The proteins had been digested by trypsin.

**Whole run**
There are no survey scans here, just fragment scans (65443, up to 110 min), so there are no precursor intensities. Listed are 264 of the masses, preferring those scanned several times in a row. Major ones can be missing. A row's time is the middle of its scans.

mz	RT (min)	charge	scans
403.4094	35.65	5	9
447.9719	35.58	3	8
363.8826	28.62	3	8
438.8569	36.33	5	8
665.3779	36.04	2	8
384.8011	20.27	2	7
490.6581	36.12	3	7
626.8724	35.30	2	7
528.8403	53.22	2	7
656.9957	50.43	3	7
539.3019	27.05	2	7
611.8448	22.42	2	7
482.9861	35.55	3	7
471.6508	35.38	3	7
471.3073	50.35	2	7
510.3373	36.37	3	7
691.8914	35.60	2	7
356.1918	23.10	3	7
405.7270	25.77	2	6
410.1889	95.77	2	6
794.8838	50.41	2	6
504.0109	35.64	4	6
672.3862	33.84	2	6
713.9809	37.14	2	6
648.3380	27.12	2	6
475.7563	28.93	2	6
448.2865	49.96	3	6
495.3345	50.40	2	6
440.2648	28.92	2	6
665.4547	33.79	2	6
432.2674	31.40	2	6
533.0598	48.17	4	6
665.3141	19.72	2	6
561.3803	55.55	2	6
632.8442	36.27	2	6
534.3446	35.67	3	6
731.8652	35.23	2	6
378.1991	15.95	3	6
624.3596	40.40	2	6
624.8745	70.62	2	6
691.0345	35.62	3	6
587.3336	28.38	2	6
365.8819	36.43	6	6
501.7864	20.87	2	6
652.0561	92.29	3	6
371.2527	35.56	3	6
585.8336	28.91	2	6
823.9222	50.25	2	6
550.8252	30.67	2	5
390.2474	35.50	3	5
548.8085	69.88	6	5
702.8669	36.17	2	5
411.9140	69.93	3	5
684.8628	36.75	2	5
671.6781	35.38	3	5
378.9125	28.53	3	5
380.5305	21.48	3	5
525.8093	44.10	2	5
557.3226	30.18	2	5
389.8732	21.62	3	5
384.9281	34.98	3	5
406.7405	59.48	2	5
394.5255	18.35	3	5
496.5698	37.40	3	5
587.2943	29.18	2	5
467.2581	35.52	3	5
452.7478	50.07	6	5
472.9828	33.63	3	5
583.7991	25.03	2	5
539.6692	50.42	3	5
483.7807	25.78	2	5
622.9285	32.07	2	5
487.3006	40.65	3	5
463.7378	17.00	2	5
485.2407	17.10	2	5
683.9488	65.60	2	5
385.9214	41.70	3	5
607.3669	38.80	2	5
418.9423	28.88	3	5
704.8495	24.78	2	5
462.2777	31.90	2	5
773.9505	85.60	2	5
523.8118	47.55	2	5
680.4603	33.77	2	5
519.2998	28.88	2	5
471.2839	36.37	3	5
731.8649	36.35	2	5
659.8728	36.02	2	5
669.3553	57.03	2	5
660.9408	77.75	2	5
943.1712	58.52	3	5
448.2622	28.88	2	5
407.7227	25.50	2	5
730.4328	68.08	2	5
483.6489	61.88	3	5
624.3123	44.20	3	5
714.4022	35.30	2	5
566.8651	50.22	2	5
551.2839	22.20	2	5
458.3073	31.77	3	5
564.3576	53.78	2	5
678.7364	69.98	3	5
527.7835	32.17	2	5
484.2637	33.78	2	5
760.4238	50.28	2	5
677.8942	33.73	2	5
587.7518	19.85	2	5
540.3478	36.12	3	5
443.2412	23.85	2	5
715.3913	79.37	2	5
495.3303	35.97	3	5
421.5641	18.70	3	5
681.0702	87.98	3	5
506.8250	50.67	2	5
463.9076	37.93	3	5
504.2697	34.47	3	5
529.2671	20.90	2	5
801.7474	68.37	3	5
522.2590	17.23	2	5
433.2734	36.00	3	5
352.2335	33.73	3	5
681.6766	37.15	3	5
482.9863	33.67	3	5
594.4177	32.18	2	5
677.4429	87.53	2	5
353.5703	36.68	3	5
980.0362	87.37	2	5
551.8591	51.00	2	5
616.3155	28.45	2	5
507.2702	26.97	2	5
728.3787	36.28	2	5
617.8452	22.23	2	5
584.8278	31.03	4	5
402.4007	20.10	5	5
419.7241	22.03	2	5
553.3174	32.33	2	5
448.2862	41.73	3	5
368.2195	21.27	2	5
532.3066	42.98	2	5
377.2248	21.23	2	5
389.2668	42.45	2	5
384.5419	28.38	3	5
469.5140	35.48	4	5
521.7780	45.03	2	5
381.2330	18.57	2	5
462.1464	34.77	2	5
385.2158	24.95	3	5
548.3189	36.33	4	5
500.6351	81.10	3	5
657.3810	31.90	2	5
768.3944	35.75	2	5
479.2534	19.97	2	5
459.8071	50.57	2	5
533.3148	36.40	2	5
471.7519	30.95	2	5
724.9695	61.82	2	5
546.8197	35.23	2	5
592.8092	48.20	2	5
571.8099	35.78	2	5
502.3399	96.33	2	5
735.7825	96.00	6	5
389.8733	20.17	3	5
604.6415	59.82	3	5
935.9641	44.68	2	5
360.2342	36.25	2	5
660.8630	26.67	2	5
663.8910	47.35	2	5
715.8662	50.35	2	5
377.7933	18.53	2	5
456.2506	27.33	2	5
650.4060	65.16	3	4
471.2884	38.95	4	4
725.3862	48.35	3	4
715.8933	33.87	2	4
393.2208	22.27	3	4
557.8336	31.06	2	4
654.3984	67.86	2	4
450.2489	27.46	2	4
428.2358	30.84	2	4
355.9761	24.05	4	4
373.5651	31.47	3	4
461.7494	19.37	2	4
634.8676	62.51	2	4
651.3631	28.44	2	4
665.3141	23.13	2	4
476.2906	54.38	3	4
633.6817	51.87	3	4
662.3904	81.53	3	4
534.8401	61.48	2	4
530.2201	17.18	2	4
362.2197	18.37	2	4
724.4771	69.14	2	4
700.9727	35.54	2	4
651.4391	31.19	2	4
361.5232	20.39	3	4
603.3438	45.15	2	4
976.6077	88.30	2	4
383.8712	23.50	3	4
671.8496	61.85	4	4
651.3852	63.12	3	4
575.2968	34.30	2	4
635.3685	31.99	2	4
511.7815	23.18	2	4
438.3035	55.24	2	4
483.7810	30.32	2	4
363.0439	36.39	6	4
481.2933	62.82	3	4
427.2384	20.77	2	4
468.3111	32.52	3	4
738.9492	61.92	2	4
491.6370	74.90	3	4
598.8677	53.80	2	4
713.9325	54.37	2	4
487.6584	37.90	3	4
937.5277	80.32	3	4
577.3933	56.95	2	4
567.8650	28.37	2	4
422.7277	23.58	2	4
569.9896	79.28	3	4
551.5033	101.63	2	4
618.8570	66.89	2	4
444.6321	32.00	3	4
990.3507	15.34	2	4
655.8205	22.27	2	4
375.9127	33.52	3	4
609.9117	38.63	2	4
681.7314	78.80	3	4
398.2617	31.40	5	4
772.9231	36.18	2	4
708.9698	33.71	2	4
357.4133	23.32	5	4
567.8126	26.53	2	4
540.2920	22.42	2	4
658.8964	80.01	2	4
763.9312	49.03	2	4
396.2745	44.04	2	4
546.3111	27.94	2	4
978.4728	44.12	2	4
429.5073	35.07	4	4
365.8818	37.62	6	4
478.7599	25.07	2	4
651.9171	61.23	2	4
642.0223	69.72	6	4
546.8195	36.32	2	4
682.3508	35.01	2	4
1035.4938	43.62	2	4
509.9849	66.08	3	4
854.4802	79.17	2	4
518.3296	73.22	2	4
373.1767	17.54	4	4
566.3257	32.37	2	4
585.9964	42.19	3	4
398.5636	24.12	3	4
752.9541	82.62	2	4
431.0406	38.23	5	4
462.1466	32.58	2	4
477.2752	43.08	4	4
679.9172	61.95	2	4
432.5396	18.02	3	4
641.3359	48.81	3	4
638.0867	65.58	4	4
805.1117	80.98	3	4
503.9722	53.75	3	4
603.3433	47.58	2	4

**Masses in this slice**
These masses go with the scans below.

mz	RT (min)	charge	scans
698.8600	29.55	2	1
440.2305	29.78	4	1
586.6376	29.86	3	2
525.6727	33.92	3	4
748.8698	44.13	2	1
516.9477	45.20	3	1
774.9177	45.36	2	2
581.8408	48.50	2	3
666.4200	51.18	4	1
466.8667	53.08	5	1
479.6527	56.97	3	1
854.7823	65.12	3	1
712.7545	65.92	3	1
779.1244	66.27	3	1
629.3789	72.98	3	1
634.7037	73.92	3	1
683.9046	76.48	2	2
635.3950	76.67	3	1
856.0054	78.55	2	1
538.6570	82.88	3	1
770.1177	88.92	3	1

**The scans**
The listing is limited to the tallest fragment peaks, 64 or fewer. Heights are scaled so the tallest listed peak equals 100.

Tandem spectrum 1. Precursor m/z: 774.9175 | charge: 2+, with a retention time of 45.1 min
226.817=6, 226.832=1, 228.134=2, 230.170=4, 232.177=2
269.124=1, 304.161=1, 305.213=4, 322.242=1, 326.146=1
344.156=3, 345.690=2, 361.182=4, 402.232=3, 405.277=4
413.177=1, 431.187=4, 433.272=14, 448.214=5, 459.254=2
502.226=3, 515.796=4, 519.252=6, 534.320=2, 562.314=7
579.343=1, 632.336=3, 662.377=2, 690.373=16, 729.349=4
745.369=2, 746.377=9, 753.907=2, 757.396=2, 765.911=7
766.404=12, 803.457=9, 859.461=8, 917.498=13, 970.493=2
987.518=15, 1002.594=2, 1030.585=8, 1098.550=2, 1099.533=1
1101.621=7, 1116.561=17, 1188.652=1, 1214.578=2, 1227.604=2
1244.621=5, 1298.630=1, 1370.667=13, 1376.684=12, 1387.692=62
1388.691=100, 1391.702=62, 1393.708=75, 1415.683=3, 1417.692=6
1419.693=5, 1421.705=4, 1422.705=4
Annotation: {"304.16": "y2", "361.18": "y3", "448.21": "y4", "519.25": "y5", "632.34": "y6", "746.38": "y7", "859.46": "y8", "987.52": "y9", "1116.56": "y10", "433.27": "b1", "562.31": "b2", "690.37": "b3", "803.46": "b4", "917.50": "b5", "1030.59": "b6", "1101.62": "b7", "1188.65": "b8", "344.16": "y3-NH3", "431.19": "y4-NH3", "502.23": "y5-NH3", "729.35": "y7-NH3", "970.49": "y9-NH3", "1098.55": "y10-H2O", "1099.53": "y10-NH3", "405.28": "a1", "534.32": "a2", "662.38": "a3", "1002.59": "a6", "765.91": "p-H2O++", "766.40": "p-NH3++", "305.21": "tag ion"}
Possible peptides:
  [TMTpro]-QEQINLASGER | high, 99%

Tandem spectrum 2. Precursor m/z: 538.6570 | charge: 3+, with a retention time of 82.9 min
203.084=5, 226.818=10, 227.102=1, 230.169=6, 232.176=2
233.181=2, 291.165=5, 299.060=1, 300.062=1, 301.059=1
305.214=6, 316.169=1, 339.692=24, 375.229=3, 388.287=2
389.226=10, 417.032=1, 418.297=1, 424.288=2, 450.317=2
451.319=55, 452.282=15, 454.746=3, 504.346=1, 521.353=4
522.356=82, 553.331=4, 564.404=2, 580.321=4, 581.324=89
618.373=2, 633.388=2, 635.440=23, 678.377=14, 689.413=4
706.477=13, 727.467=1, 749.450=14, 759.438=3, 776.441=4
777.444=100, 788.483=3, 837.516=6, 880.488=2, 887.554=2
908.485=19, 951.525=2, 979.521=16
Annotation: {"451.32": "y1", "522.36": "y2", "635.44": "y3", "706.48": "y4", "837.52": "y5", "452.28": "b1", "581.32": "b2", "678.38": "b3", "777.44": "b4", "908.49": "b5", "979.52": "b6", "504.35": "y2-H2O", "759.44": "b4-H2O", "424.29": "a1", "553.33": "a2", "749.45": "a4", "880.49": "a5", "951.53": "a6", "203.08": "internal MA", "227.10": "internal EP", "316.17": "internal MAL", "305.21": "tag ion"}
Possible peptides:
  [TMTpro]-FEPVMALAK[TMTpro] | high, 99%

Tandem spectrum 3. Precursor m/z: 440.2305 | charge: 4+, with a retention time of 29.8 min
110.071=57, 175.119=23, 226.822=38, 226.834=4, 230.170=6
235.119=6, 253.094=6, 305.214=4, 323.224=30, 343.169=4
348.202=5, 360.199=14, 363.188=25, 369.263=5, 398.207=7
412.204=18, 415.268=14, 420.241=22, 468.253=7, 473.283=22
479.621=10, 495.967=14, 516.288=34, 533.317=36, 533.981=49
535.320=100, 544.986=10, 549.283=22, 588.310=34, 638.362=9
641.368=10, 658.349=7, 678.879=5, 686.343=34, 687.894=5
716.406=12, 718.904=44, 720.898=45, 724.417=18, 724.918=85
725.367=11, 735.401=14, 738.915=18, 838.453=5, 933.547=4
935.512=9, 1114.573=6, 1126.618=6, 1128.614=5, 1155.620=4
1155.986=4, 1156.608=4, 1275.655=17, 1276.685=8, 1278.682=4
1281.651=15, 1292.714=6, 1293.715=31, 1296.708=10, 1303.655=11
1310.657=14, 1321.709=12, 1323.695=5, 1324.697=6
Annotation: {"175.12": "y1", "360.20": "y3", "473.28": "y4", "588.31": "y5", "725.37": "y6", "363.19": "y6++", "838.45": "y7", "935.51": "y8", "468.25": "y8++", "420.24": "b1", "549.28": "b2", "686.34": "b3", "412.20": "b4++", "343.17": "y3-NH3", "658.35": "a3", "348.20": "internal HPL", "110.07": "imm H", "305.21": "tag ion"}
Possible peptides:
  [TMTpro]-DEHHPLHDLNAR | high, 99%

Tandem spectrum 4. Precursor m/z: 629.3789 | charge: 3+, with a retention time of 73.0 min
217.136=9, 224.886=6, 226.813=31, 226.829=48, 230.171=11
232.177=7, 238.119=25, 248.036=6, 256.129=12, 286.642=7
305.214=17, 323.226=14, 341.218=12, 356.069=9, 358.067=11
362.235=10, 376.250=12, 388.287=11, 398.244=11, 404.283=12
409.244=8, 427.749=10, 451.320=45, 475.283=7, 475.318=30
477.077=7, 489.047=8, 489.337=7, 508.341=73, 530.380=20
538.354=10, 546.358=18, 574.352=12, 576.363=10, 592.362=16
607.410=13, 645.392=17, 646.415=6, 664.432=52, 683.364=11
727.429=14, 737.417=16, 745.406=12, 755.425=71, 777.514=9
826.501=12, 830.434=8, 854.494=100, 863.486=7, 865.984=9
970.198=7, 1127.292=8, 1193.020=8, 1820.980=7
Annotation: {"451.32": "y1", "508.34": "y2", "607.41": "y3", "664.43": "y4", "777.51": "y5", "404.28": "b1", "592.36": "b3", "755.43": "b4", "854.49": "b5", "574.35": "b3-H2O", "737.42": "b4-H2O", "727.43": "a4", "826.50": "a5", "238.12": "internal PSA-H2O", "256.13": "internal PSA", "341.22": "internal AIGV", "305.21": "tag ion"}
Possible peptides:
  [TMTpro]-VTSYVPSAIGVGK[TMTpro] | high, 99%

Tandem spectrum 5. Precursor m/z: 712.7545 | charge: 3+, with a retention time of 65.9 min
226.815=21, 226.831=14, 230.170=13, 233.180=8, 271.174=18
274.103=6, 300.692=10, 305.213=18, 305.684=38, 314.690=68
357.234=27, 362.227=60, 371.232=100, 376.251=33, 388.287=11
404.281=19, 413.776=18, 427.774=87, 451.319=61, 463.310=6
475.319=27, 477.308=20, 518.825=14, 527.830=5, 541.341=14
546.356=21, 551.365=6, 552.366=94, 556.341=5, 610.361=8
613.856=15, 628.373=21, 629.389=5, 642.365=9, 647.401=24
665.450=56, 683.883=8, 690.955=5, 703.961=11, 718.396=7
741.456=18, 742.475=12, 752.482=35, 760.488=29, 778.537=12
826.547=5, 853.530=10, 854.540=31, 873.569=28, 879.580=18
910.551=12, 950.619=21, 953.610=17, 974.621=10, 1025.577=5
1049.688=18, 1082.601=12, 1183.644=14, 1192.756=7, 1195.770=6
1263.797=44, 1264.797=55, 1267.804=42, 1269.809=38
Annotation: {"451.32": "y1", "552.37": "y2", "665.45": "y3", "752.48": "y4", "853.53": "y5", "910.55": "y6", "1025.58": "y7", "1082.60": "y8", "1183.64": "y9", "404.28": "b1", "541.34": "b2", "271.17": "b2++", "628.37": "b3", "314.69": "b3++", "741.46": "b4", "371.23": "b4++", "854.54": "b5", "427.77": "b5++", "953.61": "b6", "477.31": "b6++", "527.83": "b7++", "556.34": "b8++", "613.86": "b9++", "642.37": "b10++", "610.36": "b3-H2O", "305.68": "b3-H2O++", "362.23": "b4-H2O++", "518.83": "b7-H2O++", "683.88": "b11-H2O++", "826.55": "a5", "274.10": "internal TGD", "305.21": "tag ion"}
Possible peptides:
  [TMTpro]-VHSLLVTGDGTSLTK[TMTpro] | high, 99%
Probable second peptide in the scan: [TMTpro]-AVATIITK[TMTpro] (2+), giving b2 475.32, b3 546.36, b4 647.40, b5 760.49, y4 778.54, b6 873.57, y5 879.58, y6 950.62, b7 974.62, y7 1049.69

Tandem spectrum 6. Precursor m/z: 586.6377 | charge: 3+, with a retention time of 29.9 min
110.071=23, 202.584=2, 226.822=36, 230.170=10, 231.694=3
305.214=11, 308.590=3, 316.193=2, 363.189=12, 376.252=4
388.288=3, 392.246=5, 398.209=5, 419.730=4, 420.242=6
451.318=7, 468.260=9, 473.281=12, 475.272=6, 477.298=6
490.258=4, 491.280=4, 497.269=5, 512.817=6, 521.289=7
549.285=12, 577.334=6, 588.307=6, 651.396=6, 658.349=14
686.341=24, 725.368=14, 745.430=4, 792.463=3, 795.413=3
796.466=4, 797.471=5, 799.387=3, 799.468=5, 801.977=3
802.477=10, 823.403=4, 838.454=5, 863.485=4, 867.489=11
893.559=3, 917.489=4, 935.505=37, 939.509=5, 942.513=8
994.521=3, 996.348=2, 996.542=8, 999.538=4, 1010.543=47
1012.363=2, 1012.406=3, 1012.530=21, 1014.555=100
Same neutral mass as scan 3, in a different charge state and at about the same time. Shared peaks include scan 3's b3, y4, y5, y6, y6++, y7, y8 and y8++.
Annotation: {"473.28": "y4", "588.31": "y5", "725.37": "y6", "363.19": "y6++", "838.45": "y7", "419.73": "y7++", "935.51": "y8", "468.26": "y8++", "420.24": "b1", "549.29": "b2", "686.34": "b3", "823.40": "b4", "917.49": "y8-H2O", "392.25": "a1", "521.29": "a2", "658.35": "a3", "795.41": "a4", "110.07": "imm H", "305.21": "tag ion"}
Possible peptides:
  [TMTpro]-DEHHPLHDLNAR | high, 99%

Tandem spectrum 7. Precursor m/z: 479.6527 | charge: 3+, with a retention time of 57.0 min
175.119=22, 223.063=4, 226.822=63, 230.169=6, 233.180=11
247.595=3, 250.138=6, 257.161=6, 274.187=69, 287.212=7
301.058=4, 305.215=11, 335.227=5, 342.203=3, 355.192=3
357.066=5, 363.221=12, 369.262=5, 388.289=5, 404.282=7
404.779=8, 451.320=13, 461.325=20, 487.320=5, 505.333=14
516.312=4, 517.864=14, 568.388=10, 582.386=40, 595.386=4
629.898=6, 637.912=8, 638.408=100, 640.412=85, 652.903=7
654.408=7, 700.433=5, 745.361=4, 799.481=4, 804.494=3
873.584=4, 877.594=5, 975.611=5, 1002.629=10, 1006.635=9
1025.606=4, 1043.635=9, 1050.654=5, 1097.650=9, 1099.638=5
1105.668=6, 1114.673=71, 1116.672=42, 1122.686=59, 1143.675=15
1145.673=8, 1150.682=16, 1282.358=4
Annotation: {"175.12": "y1", "274.19": "y2", "516.31": "y4", "700.43": "y6", "369.26": "b1++", "404.78": "b2++", "461.33": "b3++", "517.86": "b4++", "582.39": "b5++", "257.16": "y2-NH3", "342.20": "internal LEV", "305.22": "tag ion"}
Possible peptides:
  [TMTpro]-K[TMTpro]ALLEVR | high, 98%

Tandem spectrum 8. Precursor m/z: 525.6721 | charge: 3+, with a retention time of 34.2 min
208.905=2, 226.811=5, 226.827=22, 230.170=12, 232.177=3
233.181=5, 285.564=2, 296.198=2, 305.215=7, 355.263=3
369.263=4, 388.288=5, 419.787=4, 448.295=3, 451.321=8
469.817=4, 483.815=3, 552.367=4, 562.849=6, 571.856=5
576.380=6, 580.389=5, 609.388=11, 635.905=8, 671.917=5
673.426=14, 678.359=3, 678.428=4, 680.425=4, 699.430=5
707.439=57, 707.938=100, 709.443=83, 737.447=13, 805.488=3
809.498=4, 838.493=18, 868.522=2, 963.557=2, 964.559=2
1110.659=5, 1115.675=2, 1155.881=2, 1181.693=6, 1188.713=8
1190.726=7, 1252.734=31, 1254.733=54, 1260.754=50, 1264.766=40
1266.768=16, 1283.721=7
Annotation: {"451.32": "y1", "552.37": "y2", "609.39": "y3", "680.43": "y4", "737.45": "y5", "838.49": "y6", "369.26": "b1++", "419.79": "b2++", "448.30": "b3++", "483.82": "b4++", "562.85": "b6++", "305.22": "tag ion"}
Possible peptides:
  [TMTpro]-K[TMTpro]TGAGTK[TMTpro] | fairly high, 90%

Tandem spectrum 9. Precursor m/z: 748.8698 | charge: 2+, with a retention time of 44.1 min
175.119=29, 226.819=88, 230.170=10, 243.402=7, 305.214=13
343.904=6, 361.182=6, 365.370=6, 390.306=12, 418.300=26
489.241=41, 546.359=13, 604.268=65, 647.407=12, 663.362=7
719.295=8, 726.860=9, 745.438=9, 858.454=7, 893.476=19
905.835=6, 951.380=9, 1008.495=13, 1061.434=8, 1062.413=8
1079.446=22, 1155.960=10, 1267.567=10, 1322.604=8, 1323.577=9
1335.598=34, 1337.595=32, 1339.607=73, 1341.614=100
Annotation: {"175.12": "y1", "361.18": "y3", "489.24": "y4", "604.27": "y5", "719.30": "y6", "951.38": "y8", "1079.45": "y9", "418.30": "b1", "546.36": "b2", "647.41": "b3", "893.48": "b5", "1008.50": "b6", "1322.60": "b9", "1061.43": "y9-H2O", "1062.41": "y9-NH3", "390.31": "a1", "305.21": "tag ion"}
Possible peptides:
  [TMTpro]-IQTMDN[Deamidated]QADR | high, 99%

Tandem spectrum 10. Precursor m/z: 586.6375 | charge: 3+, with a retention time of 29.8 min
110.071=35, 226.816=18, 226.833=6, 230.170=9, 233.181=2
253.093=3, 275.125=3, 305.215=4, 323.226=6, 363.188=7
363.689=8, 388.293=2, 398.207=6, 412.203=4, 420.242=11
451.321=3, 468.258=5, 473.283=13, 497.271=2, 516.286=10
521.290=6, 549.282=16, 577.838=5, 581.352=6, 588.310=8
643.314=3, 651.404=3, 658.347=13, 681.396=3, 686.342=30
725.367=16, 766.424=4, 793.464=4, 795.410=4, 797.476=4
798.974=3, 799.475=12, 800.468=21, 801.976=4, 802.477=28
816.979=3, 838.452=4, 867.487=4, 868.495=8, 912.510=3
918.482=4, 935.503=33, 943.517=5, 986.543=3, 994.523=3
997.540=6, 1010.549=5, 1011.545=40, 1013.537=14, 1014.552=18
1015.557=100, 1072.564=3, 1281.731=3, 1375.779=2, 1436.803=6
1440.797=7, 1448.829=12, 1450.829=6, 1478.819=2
Same precursor as scan 6 and at about the same time. The peaks in common include scan 6's b3, y4, y5, y6, y6++, y7, y8 and y8++.
Annotation: {"473.28": "y4", "588.31": "y5", "725.37": "y6", "363.19": "y6++", "838.45": "y7", "935.50": "y8", "468.26": "y8++", "1072.56": "y9", "420.24": "b1", "549.28": "b2", "686.34": "b3", "412.20": "b4++", "643.31": "b8++", "918.48": "y8-NH3", "521.29": "a2", "658.35": "a3", "110.07": "imm H", "305.22": "tag ion"}
Possible peptides:
  [TMTpro]-DEHHPLHDLNAR | high, 99%

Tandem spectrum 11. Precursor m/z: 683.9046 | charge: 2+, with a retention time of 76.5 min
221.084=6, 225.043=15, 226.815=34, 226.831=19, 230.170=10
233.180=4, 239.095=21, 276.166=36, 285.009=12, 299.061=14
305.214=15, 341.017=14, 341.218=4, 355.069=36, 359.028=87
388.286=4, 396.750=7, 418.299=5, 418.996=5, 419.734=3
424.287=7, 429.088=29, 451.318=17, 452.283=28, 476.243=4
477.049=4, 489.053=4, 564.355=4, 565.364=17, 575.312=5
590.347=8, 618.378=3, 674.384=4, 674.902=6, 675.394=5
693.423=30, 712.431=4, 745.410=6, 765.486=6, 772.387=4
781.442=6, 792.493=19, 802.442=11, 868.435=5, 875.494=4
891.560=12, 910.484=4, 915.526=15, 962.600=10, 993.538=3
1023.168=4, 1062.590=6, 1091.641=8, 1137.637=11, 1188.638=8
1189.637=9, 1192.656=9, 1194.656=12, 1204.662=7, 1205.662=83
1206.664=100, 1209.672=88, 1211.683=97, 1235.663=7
Annotation: {"276.17": "y2", "476.24": "y4", "575.31": "y5", "674.38": "y6", "802.44": "y7", "915.53": "y8", "452.28": "b1", "565.36": "b2", "693.42": "b3", "792.49": "b4", "891.56": "b5", "962.60": "b6", "1091.64": "b7", "424.29": "a1", "674.90": "p-H2O++", "675.39": "p-NH3++", "305.21": "tag ion"}
Possible peptides:
  [TMTpro]-FLQVVAETR | high, 99%

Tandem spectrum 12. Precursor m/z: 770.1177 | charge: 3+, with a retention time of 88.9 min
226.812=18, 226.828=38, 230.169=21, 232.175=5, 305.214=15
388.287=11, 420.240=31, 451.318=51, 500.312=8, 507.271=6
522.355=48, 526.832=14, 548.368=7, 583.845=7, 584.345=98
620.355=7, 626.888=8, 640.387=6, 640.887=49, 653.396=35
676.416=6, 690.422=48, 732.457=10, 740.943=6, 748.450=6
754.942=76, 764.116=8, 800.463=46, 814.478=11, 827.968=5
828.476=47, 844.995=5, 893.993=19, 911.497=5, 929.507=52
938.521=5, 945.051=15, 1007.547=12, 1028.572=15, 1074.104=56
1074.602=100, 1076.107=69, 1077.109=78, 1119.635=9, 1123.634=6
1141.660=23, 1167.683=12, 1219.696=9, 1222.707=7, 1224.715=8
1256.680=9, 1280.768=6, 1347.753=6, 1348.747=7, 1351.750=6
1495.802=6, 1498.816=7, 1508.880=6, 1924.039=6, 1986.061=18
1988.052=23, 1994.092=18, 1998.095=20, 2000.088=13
Annotation: {"451.32": "y1", "522.36": "y2", "653.40": "y3", "800.46": "y4", "929.51": "y5", "1028.57": "y6", "1141.66": "y7", "1256.68": "y8", "845.00": "y9++", "945.05": "y11++", "420.24": "b1", "507.27": "b2", "620.36": "b3", "526.83": "b4++", "1167.68": "b5", "584.35": "b5++", "1280.77": "b6", "640.89": "b6++", "690.42": "b7++", "1508.88": "b8", "754.94": "b8++", "828.48": "b9++", "893.99": "b10++", "911.50": "y5-H2O", "764.12": "p-H2O+++", "748.45": "internal SLK[TMTpro]D", "305.21": "tag ion"}
Possible peptides:
  [TMTpro]-DSLK[TMTpro]DLVEFMAK[TMTpro] | high, 99%

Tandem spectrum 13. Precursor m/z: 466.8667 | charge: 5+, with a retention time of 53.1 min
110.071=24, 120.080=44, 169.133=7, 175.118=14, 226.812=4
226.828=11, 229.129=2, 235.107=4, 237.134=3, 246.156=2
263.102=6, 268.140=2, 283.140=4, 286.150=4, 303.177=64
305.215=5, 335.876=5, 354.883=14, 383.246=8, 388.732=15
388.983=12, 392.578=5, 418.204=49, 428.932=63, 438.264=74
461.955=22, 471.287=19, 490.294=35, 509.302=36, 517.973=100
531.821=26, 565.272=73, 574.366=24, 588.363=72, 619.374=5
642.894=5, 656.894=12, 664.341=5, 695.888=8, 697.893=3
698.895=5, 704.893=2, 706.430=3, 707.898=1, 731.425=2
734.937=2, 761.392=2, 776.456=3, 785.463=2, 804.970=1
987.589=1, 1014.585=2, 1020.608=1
Annotation: {"175.12": "y1", "246.16": "y2", "303.18": "y3", "418.20": "y4", "565.27": "y5", "283.14": "y5++", "664.34": "y6", "761.39": "y7", "335.88": "b3+++", "531.82": "b4++", "354.88": "b4+++", "588.36": "b5++", "392.58": "b5+++", "656.89": "b6++", "438.26": "b6+++", "706.43": "b7++", "471.29": "b7+++", "734.94": "b8++", "490.29": "b8+++", "785.46": "b9++", "229.13": "y2-NH3", "286.15": "y3-NH3", "776.46": "b9-H2O++", "235.11": "internal FD-CO", "237.13": "internal HV", "263.10": "internal FD", "110.07": "imm H", "120.08": "imm F", "305.22": "tag ion"}
Possible peptides:
  [TMTpro]-MK[TMTpro]HGIHVGTPVFDGAR | high, 99%

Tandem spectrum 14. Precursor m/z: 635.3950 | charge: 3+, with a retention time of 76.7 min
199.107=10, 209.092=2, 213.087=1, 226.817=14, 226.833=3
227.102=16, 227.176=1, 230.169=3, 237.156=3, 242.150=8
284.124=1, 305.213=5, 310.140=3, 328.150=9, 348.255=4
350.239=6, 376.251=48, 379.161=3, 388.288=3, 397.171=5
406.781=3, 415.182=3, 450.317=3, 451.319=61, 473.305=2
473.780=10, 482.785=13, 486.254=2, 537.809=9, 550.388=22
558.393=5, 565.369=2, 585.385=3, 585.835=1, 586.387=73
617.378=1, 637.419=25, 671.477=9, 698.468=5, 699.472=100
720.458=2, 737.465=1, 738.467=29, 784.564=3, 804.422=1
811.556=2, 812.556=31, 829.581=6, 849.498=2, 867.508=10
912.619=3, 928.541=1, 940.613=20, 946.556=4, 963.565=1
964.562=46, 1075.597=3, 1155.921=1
Annotation: {"451.32": "y1", "550.39": "y2", "637.42": "y3", "738.47": "y4", "867.51": "y5", "964.56": "y6", "482.79": "y6++", "376.25": "b1", "473.31": "b2", "586.39": "b3", "699.47": "b4", "812.56": "b5", "940.61": "b6", "720.46": "y4-H2O", "849.50": "y5-H2O", "946.56": "y6-H2O", "473.78": "y6-H2O++", "1075.60": "y7-NH3", "537.81": "y7-H2O++", "348.26": "a1", "558.39": "a3", "671.48": "a4", "784.56": "a5", "912.62": "a6", "199.11": "internal PE-CO", "209.09": "internal PE-H2O", "227.10": "internal PE", "227.18": "internal LL", "242.15": "internal LQ", "310.14": "internal PET-H2O", "328.15": "internal PET", "415.18": "internal PETS", "565.37": "internal PLLLQ", "305.21": "tag ion"}
Possible peptides:
  [TMTpro]-APLLLQPETSVK[TMTpro] | high, 99%

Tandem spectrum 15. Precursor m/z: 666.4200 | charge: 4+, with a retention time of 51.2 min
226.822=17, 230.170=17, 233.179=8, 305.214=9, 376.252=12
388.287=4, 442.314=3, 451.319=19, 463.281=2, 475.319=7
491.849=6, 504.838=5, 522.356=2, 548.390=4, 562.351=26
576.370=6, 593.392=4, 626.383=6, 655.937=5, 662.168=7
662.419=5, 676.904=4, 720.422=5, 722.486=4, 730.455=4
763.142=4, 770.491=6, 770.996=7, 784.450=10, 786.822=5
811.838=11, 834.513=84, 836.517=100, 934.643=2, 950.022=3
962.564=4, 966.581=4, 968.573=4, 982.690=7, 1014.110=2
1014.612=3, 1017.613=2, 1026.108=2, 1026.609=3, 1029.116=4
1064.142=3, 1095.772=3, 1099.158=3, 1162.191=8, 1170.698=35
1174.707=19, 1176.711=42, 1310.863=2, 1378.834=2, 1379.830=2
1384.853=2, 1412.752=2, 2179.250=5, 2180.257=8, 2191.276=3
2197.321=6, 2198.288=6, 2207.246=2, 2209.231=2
Annotation: {"451.32": "y1", "442.31": "y2++", "982.69": "y3", "491.85": "y3++", "1095.77": "y4", "548.39": "y4++", "1310.86": "y6", "655.94": "y6++", "770.49": "y8++", "763.14": "y12+++", "376.25": "b1", "475.32": "b2", "576.37": "b3", "504.84": "b4++", "562.35": "b5++", "626.38": "b6++", "676.90": "b7++", "720.42": "b8++", "784.45": "b9++", "662.17": "p-NH3++++", "305.21": "tag ion", "662.42": "p-NH3++++ isotope", "771.00": "y8++ isotope"}
Possible peptides:
  [TMTpro]-AVTK[TMTpro]DQTSQIVK[TMTpro]K[TMTpro] | high, 99%

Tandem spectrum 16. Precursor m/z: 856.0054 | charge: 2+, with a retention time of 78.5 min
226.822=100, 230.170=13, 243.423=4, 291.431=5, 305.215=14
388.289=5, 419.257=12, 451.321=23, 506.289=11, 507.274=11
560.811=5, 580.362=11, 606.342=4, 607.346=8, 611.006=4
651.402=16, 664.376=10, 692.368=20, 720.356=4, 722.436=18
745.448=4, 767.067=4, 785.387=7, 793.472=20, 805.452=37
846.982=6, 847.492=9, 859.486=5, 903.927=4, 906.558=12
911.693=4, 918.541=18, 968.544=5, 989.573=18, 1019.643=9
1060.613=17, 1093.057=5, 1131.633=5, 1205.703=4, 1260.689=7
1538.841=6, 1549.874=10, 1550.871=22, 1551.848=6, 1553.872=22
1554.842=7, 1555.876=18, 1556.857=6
Annotation: {"451.32": "y1", "580.36": "y2", "651.40": "y3", "722.44": "y4", "793.47": "y5", "906.56": "y6", "1019.64": "y7", "419.26": "b1", "506.29": "b2", "692.37": "b3", "805.45": "b4", "918.54": "b5", "989.57": "b6", "1060.61": "b7", "1260.69": "b9", "664.38": "a3", "847.49": "p-NH3++", "305.22": "tag ion"}
Possible peptides:
  [TMTpro]-NSWLLAAAEK[TMTpro] | high, 99%

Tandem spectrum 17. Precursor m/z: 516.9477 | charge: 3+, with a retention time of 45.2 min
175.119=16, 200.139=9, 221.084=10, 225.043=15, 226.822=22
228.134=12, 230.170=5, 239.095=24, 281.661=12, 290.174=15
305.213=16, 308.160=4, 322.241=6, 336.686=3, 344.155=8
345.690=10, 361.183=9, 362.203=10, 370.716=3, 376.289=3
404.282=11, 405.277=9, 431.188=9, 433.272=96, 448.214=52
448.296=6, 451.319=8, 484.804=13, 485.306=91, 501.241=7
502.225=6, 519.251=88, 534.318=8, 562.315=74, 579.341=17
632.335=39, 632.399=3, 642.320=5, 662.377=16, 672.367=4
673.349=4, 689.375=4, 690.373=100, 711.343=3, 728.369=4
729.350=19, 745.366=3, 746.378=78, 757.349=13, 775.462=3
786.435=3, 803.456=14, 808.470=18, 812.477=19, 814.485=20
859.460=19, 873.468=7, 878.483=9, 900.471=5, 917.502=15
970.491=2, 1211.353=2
Same neutral mass as scan 1, in a different charge state and at about the same time. The peaks in common include that scan's b4, b5, y3, y4, y5, y6, y7 and y8.
Annotation: {"175.12": "y1", "361.18": "y3", "448.21": "y4", "519.25": "y5", "632.34": "y6", "746.38": "y7", "859.46": "y8", "433.27": "b1", "562.32": "b2", "690.37": "b3", "803.46": "b4", "917.50": "b5", "344.16": "y3-NH3", "431.19": "y4-NH3", "501.24": "y5-H2O", "502.23": "y5-NH3", "308.16": "y6-NH3++", "728.37": "y7-H2O", "729.35": "y7-NH3", "970.49": "y9-NH3", "672.37": "b3-H2O", "673.35": "b3-NH3", "786.44": "b4-NH3", "900.47": "b5-NH3", "405.28": "a1", "534.32": "a2", "662.38": "a3", "775.46": "a4", "200.14": "internal IN-CO", "228.13": "internal IN", "305.21": "tag ion"}
Possible peptides:
  [TMTpro]-QEQINLASGER | high, 99%

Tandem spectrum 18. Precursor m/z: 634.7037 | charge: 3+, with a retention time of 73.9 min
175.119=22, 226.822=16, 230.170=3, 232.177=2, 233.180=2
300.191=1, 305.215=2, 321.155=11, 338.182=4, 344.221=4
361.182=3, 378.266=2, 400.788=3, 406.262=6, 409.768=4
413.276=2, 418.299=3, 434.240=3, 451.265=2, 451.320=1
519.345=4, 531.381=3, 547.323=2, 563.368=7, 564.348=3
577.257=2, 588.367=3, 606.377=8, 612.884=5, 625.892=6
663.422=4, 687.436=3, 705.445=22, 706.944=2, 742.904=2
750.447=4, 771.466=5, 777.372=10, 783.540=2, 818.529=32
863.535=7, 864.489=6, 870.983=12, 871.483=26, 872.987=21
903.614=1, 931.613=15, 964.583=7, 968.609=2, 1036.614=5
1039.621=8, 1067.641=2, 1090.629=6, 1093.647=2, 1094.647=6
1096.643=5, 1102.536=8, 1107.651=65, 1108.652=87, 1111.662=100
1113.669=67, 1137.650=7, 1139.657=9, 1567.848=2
Annotation: {"175.12": "y1", "361.18": "y3", "577.26": "y5", "777.37": "y7", "1102.54": "y10", "742.90": "y13++", "418.30": "b1", "531.38": "b2", "400.79": "b4++", "563.37": "b7++", "663.42": "b9++", "706.94": "b10++", "771.47": "b11++", "864.49": "b13++", "783.54": "b4-NH3", "305.22": "tag ion"}
Possible peptides:
  [TMTpro]-LLIRPLDVTSEADR | fairly high, 90%
Probable second peptide in the scan: [TMTpro]-TISVLIYR (2+), giving y2 338.18, y3 451.27, b2 519.35, y4 564.35, b3 606.38, b4 705.45, y6 750.45, b5 818.53, y7 863.54, b6 931.61

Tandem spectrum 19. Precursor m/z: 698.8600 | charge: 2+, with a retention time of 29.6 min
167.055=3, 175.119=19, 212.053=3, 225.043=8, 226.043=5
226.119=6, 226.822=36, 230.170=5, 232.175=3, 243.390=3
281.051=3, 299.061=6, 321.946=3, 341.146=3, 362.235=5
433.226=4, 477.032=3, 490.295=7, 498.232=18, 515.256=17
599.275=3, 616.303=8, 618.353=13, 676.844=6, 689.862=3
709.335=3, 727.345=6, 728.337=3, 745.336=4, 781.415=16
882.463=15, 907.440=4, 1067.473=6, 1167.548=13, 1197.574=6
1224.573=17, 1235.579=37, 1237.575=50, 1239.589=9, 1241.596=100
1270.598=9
Annotation: {"175.12": "y1", "515.26": "y4", "616.30": "y5", "362.24": "b1", "490.30": "b2", "618.35": "b3", "781.42": "b4", "882.46": "b5", "498.23": "y4-NH3", "599.28": "y5-NH3", "341.15": "internal PQD"}
Possible peptides:
  [TMTpro]-GQQYTPQDR | high, 99%

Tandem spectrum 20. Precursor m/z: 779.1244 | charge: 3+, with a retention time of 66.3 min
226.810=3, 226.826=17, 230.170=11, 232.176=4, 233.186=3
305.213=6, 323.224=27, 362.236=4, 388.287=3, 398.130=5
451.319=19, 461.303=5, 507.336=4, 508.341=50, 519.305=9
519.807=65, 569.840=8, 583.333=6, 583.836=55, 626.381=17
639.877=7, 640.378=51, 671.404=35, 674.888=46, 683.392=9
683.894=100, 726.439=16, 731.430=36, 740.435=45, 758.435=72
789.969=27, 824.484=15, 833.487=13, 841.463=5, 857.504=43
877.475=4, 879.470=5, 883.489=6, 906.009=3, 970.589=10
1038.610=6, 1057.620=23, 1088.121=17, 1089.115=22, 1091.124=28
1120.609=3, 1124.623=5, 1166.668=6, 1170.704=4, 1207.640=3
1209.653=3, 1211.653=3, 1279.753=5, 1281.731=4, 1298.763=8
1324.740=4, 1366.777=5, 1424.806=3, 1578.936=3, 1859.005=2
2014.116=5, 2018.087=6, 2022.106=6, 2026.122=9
Annotation: {"451.32": "y1", "1038.61": "b3", "519.81": "b3++", "1166.67": "b4", "583.84": "b4++", "1366.78": "b6", "683.89": "b6++", "740.44": "b7++", "674.89": "b6-H2O++", "731.43": "b7-H2O++", "305.21": "tag ion"}
Possible peptides:
  [TMTpro]-DWK[TMTpro]QSILNYQK[TMTpro] | low, 60%
  [TMTpro]-DWK[TMTpro]QISLNYQK[TMTpro] | very low, 20%
  none of these | very low, 20%
Two adjacent residues could be the other way round.

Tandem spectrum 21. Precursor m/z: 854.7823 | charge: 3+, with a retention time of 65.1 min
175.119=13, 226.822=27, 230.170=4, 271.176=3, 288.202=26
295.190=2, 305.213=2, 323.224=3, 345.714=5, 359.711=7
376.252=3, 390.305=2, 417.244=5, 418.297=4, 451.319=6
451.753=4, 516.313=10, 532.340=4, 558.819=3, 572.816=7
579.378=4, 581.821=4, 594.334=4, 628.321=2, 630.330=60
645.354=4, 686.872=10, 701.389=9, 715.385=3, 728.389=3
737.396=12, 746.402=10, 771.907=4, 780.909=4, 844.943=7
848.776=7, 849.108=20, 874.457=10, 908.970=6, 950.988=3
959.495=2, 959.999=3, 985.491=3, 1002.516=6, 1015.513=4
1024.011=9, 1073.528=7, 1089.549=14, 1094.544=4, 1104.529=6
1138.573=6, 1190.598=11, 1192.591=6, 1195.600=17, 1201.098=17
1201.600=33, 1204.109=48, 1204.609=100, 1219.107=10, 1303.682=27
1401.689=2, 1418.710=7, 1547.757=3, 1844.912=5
Annotation: {"175.12": "y1", "288.20": "y2", "417.24": "y3", "516.31": "y4", "645.35": "y5", "746.40": "y6", "874.46": "y7", "1002.52": "y8", "1089.55": "y9", "1190.60": "y10", "1303.68": "y11", "1418.71": "y12", "1547.76": "y13", "1844.91": "y16", "376.25": "b1", "295.19": "b3++", "359.71": "b4++", "451.75": "b6++", "572.82": "b8++", "630.33": "b9++", "686.87": "b10++", "737.40": "b11++", "780.91": "b12++", "844.94": "b13++", "908.97": "b14++", "959.50": "b15++", "1024.01": "b16++", "271.18": "y2-NH3", "728.39": "y6-H2O", "985.49": "y8-NH3", "1401.69": "y12-NH3", "701.39": "b4-NH3", "771.91": "b12-H2O++", "950.99": "b15-NH3++", "848.78": "p-H2O+++", "849.11": "p-NH3+++", "305.21": "tag ion", "960.00": "b15++ isotope"}
Possible peptides:
  [TMTpro]-AGREPSLEDLTSQQTEVELR | high, 99%

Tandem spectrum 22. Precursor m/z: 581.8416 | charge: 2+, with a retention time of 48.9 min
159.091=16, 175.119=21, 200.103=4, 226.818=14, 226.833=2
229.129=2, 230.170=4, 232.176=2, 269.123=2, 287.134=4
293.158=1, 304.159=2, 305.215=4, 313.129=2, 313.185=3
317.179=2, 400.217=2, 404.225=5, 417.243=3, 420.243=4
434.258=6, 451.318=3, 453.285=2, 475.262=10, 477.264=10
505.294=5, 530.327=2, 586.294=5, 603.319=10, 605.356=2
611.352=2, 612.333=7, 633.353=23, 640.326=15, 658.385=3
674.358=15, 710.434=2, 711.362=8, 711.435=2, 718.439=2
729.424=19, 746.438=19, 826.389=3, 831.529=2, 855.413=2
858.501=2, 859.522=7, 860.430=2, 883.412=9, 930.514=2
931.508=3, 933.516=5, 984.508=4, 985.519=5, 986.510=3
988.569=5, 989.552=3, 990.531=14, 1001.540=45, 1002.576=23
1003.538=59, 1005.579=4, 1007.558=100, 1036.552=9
Annotation: {"175.12": "y1", "304.16": "y2", "417.24": "y3", "530.33": "y4", "658.39": "y5", "729.42": "y6", "434.26": "b1", "505.29": "b2", "633.35": "b3", "746.44": "b4", "859.52": "b5", "988.57": "b6", "287.13": "y2-NH3", "400.22": "y3-NH3", "605.36": "a3", "718.44": "a4", "831.53": "a5", "313.19": "internal AQL", "305.22": "tag ion"}
Possible peptides:
  [TMTpro]-EAQLLER | high, 99%

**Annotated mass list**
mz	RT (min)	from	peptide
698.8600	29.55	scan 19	[TMTpro]-GQQYTPQDR
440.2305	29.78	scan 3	[TMTpro]-DEHHPLHDLNAR
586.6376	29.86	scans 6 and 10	[TMTpro]-DEHHPLHDLNAR
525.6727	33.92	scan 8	[TMTpro]-K[TMTpro]TGAGTK[TMTpro]
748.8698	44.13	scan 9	[TMTpro]-IQTMDN[Deamidated]QADR
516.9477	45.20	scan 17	[TMTpro]-QEQINLASGER
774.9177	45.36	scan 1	[TMTpro]-QEQINLASGER
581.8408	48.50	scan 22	[TMTpro]-EAQLLER
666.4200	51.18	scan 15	[TMTpro]-AVTK[TMTpro]DQTSQIVK[TMTpro]K[TMTpro]
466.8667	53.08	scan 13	[TMTpro]-MK[TMTpro]HGIHVGTPVFDGAR
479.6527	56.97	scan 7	[TMTpro]-K[TMTpro]ALLEVR
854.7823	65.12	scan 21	[TMTpro]-AGREPSLEDLTSQQTEVELR
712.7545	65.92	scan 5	[TMTpro]-VHSLLVTGDGTSLTK[TMTpro]
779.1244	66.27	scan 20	[TMTpro]-DWK[TMTpro]QSILNYQK[TMTpro] (uncertain)
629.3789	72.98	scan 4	[TMTpro]-VTSYVPSAIGVGK[TMTpro]
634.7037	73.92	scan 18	[TMTpro]-LLIRPLDVTSEADR
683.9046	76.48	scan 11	[TMTpro]-FLQVVAETR
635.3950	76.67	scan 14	[TMTpro]-APLLLQPETSVK[TMTpro]
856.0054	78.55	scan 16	[TMTpro]-NSWLLAAAEK[TMTpro]
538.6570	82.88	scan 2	[TMTpro]-FEPVMALAK[TMTpro]
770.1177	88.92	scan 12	[TMTpro]-DSLK[TMTpro]DLVEFMAK[TMTpro]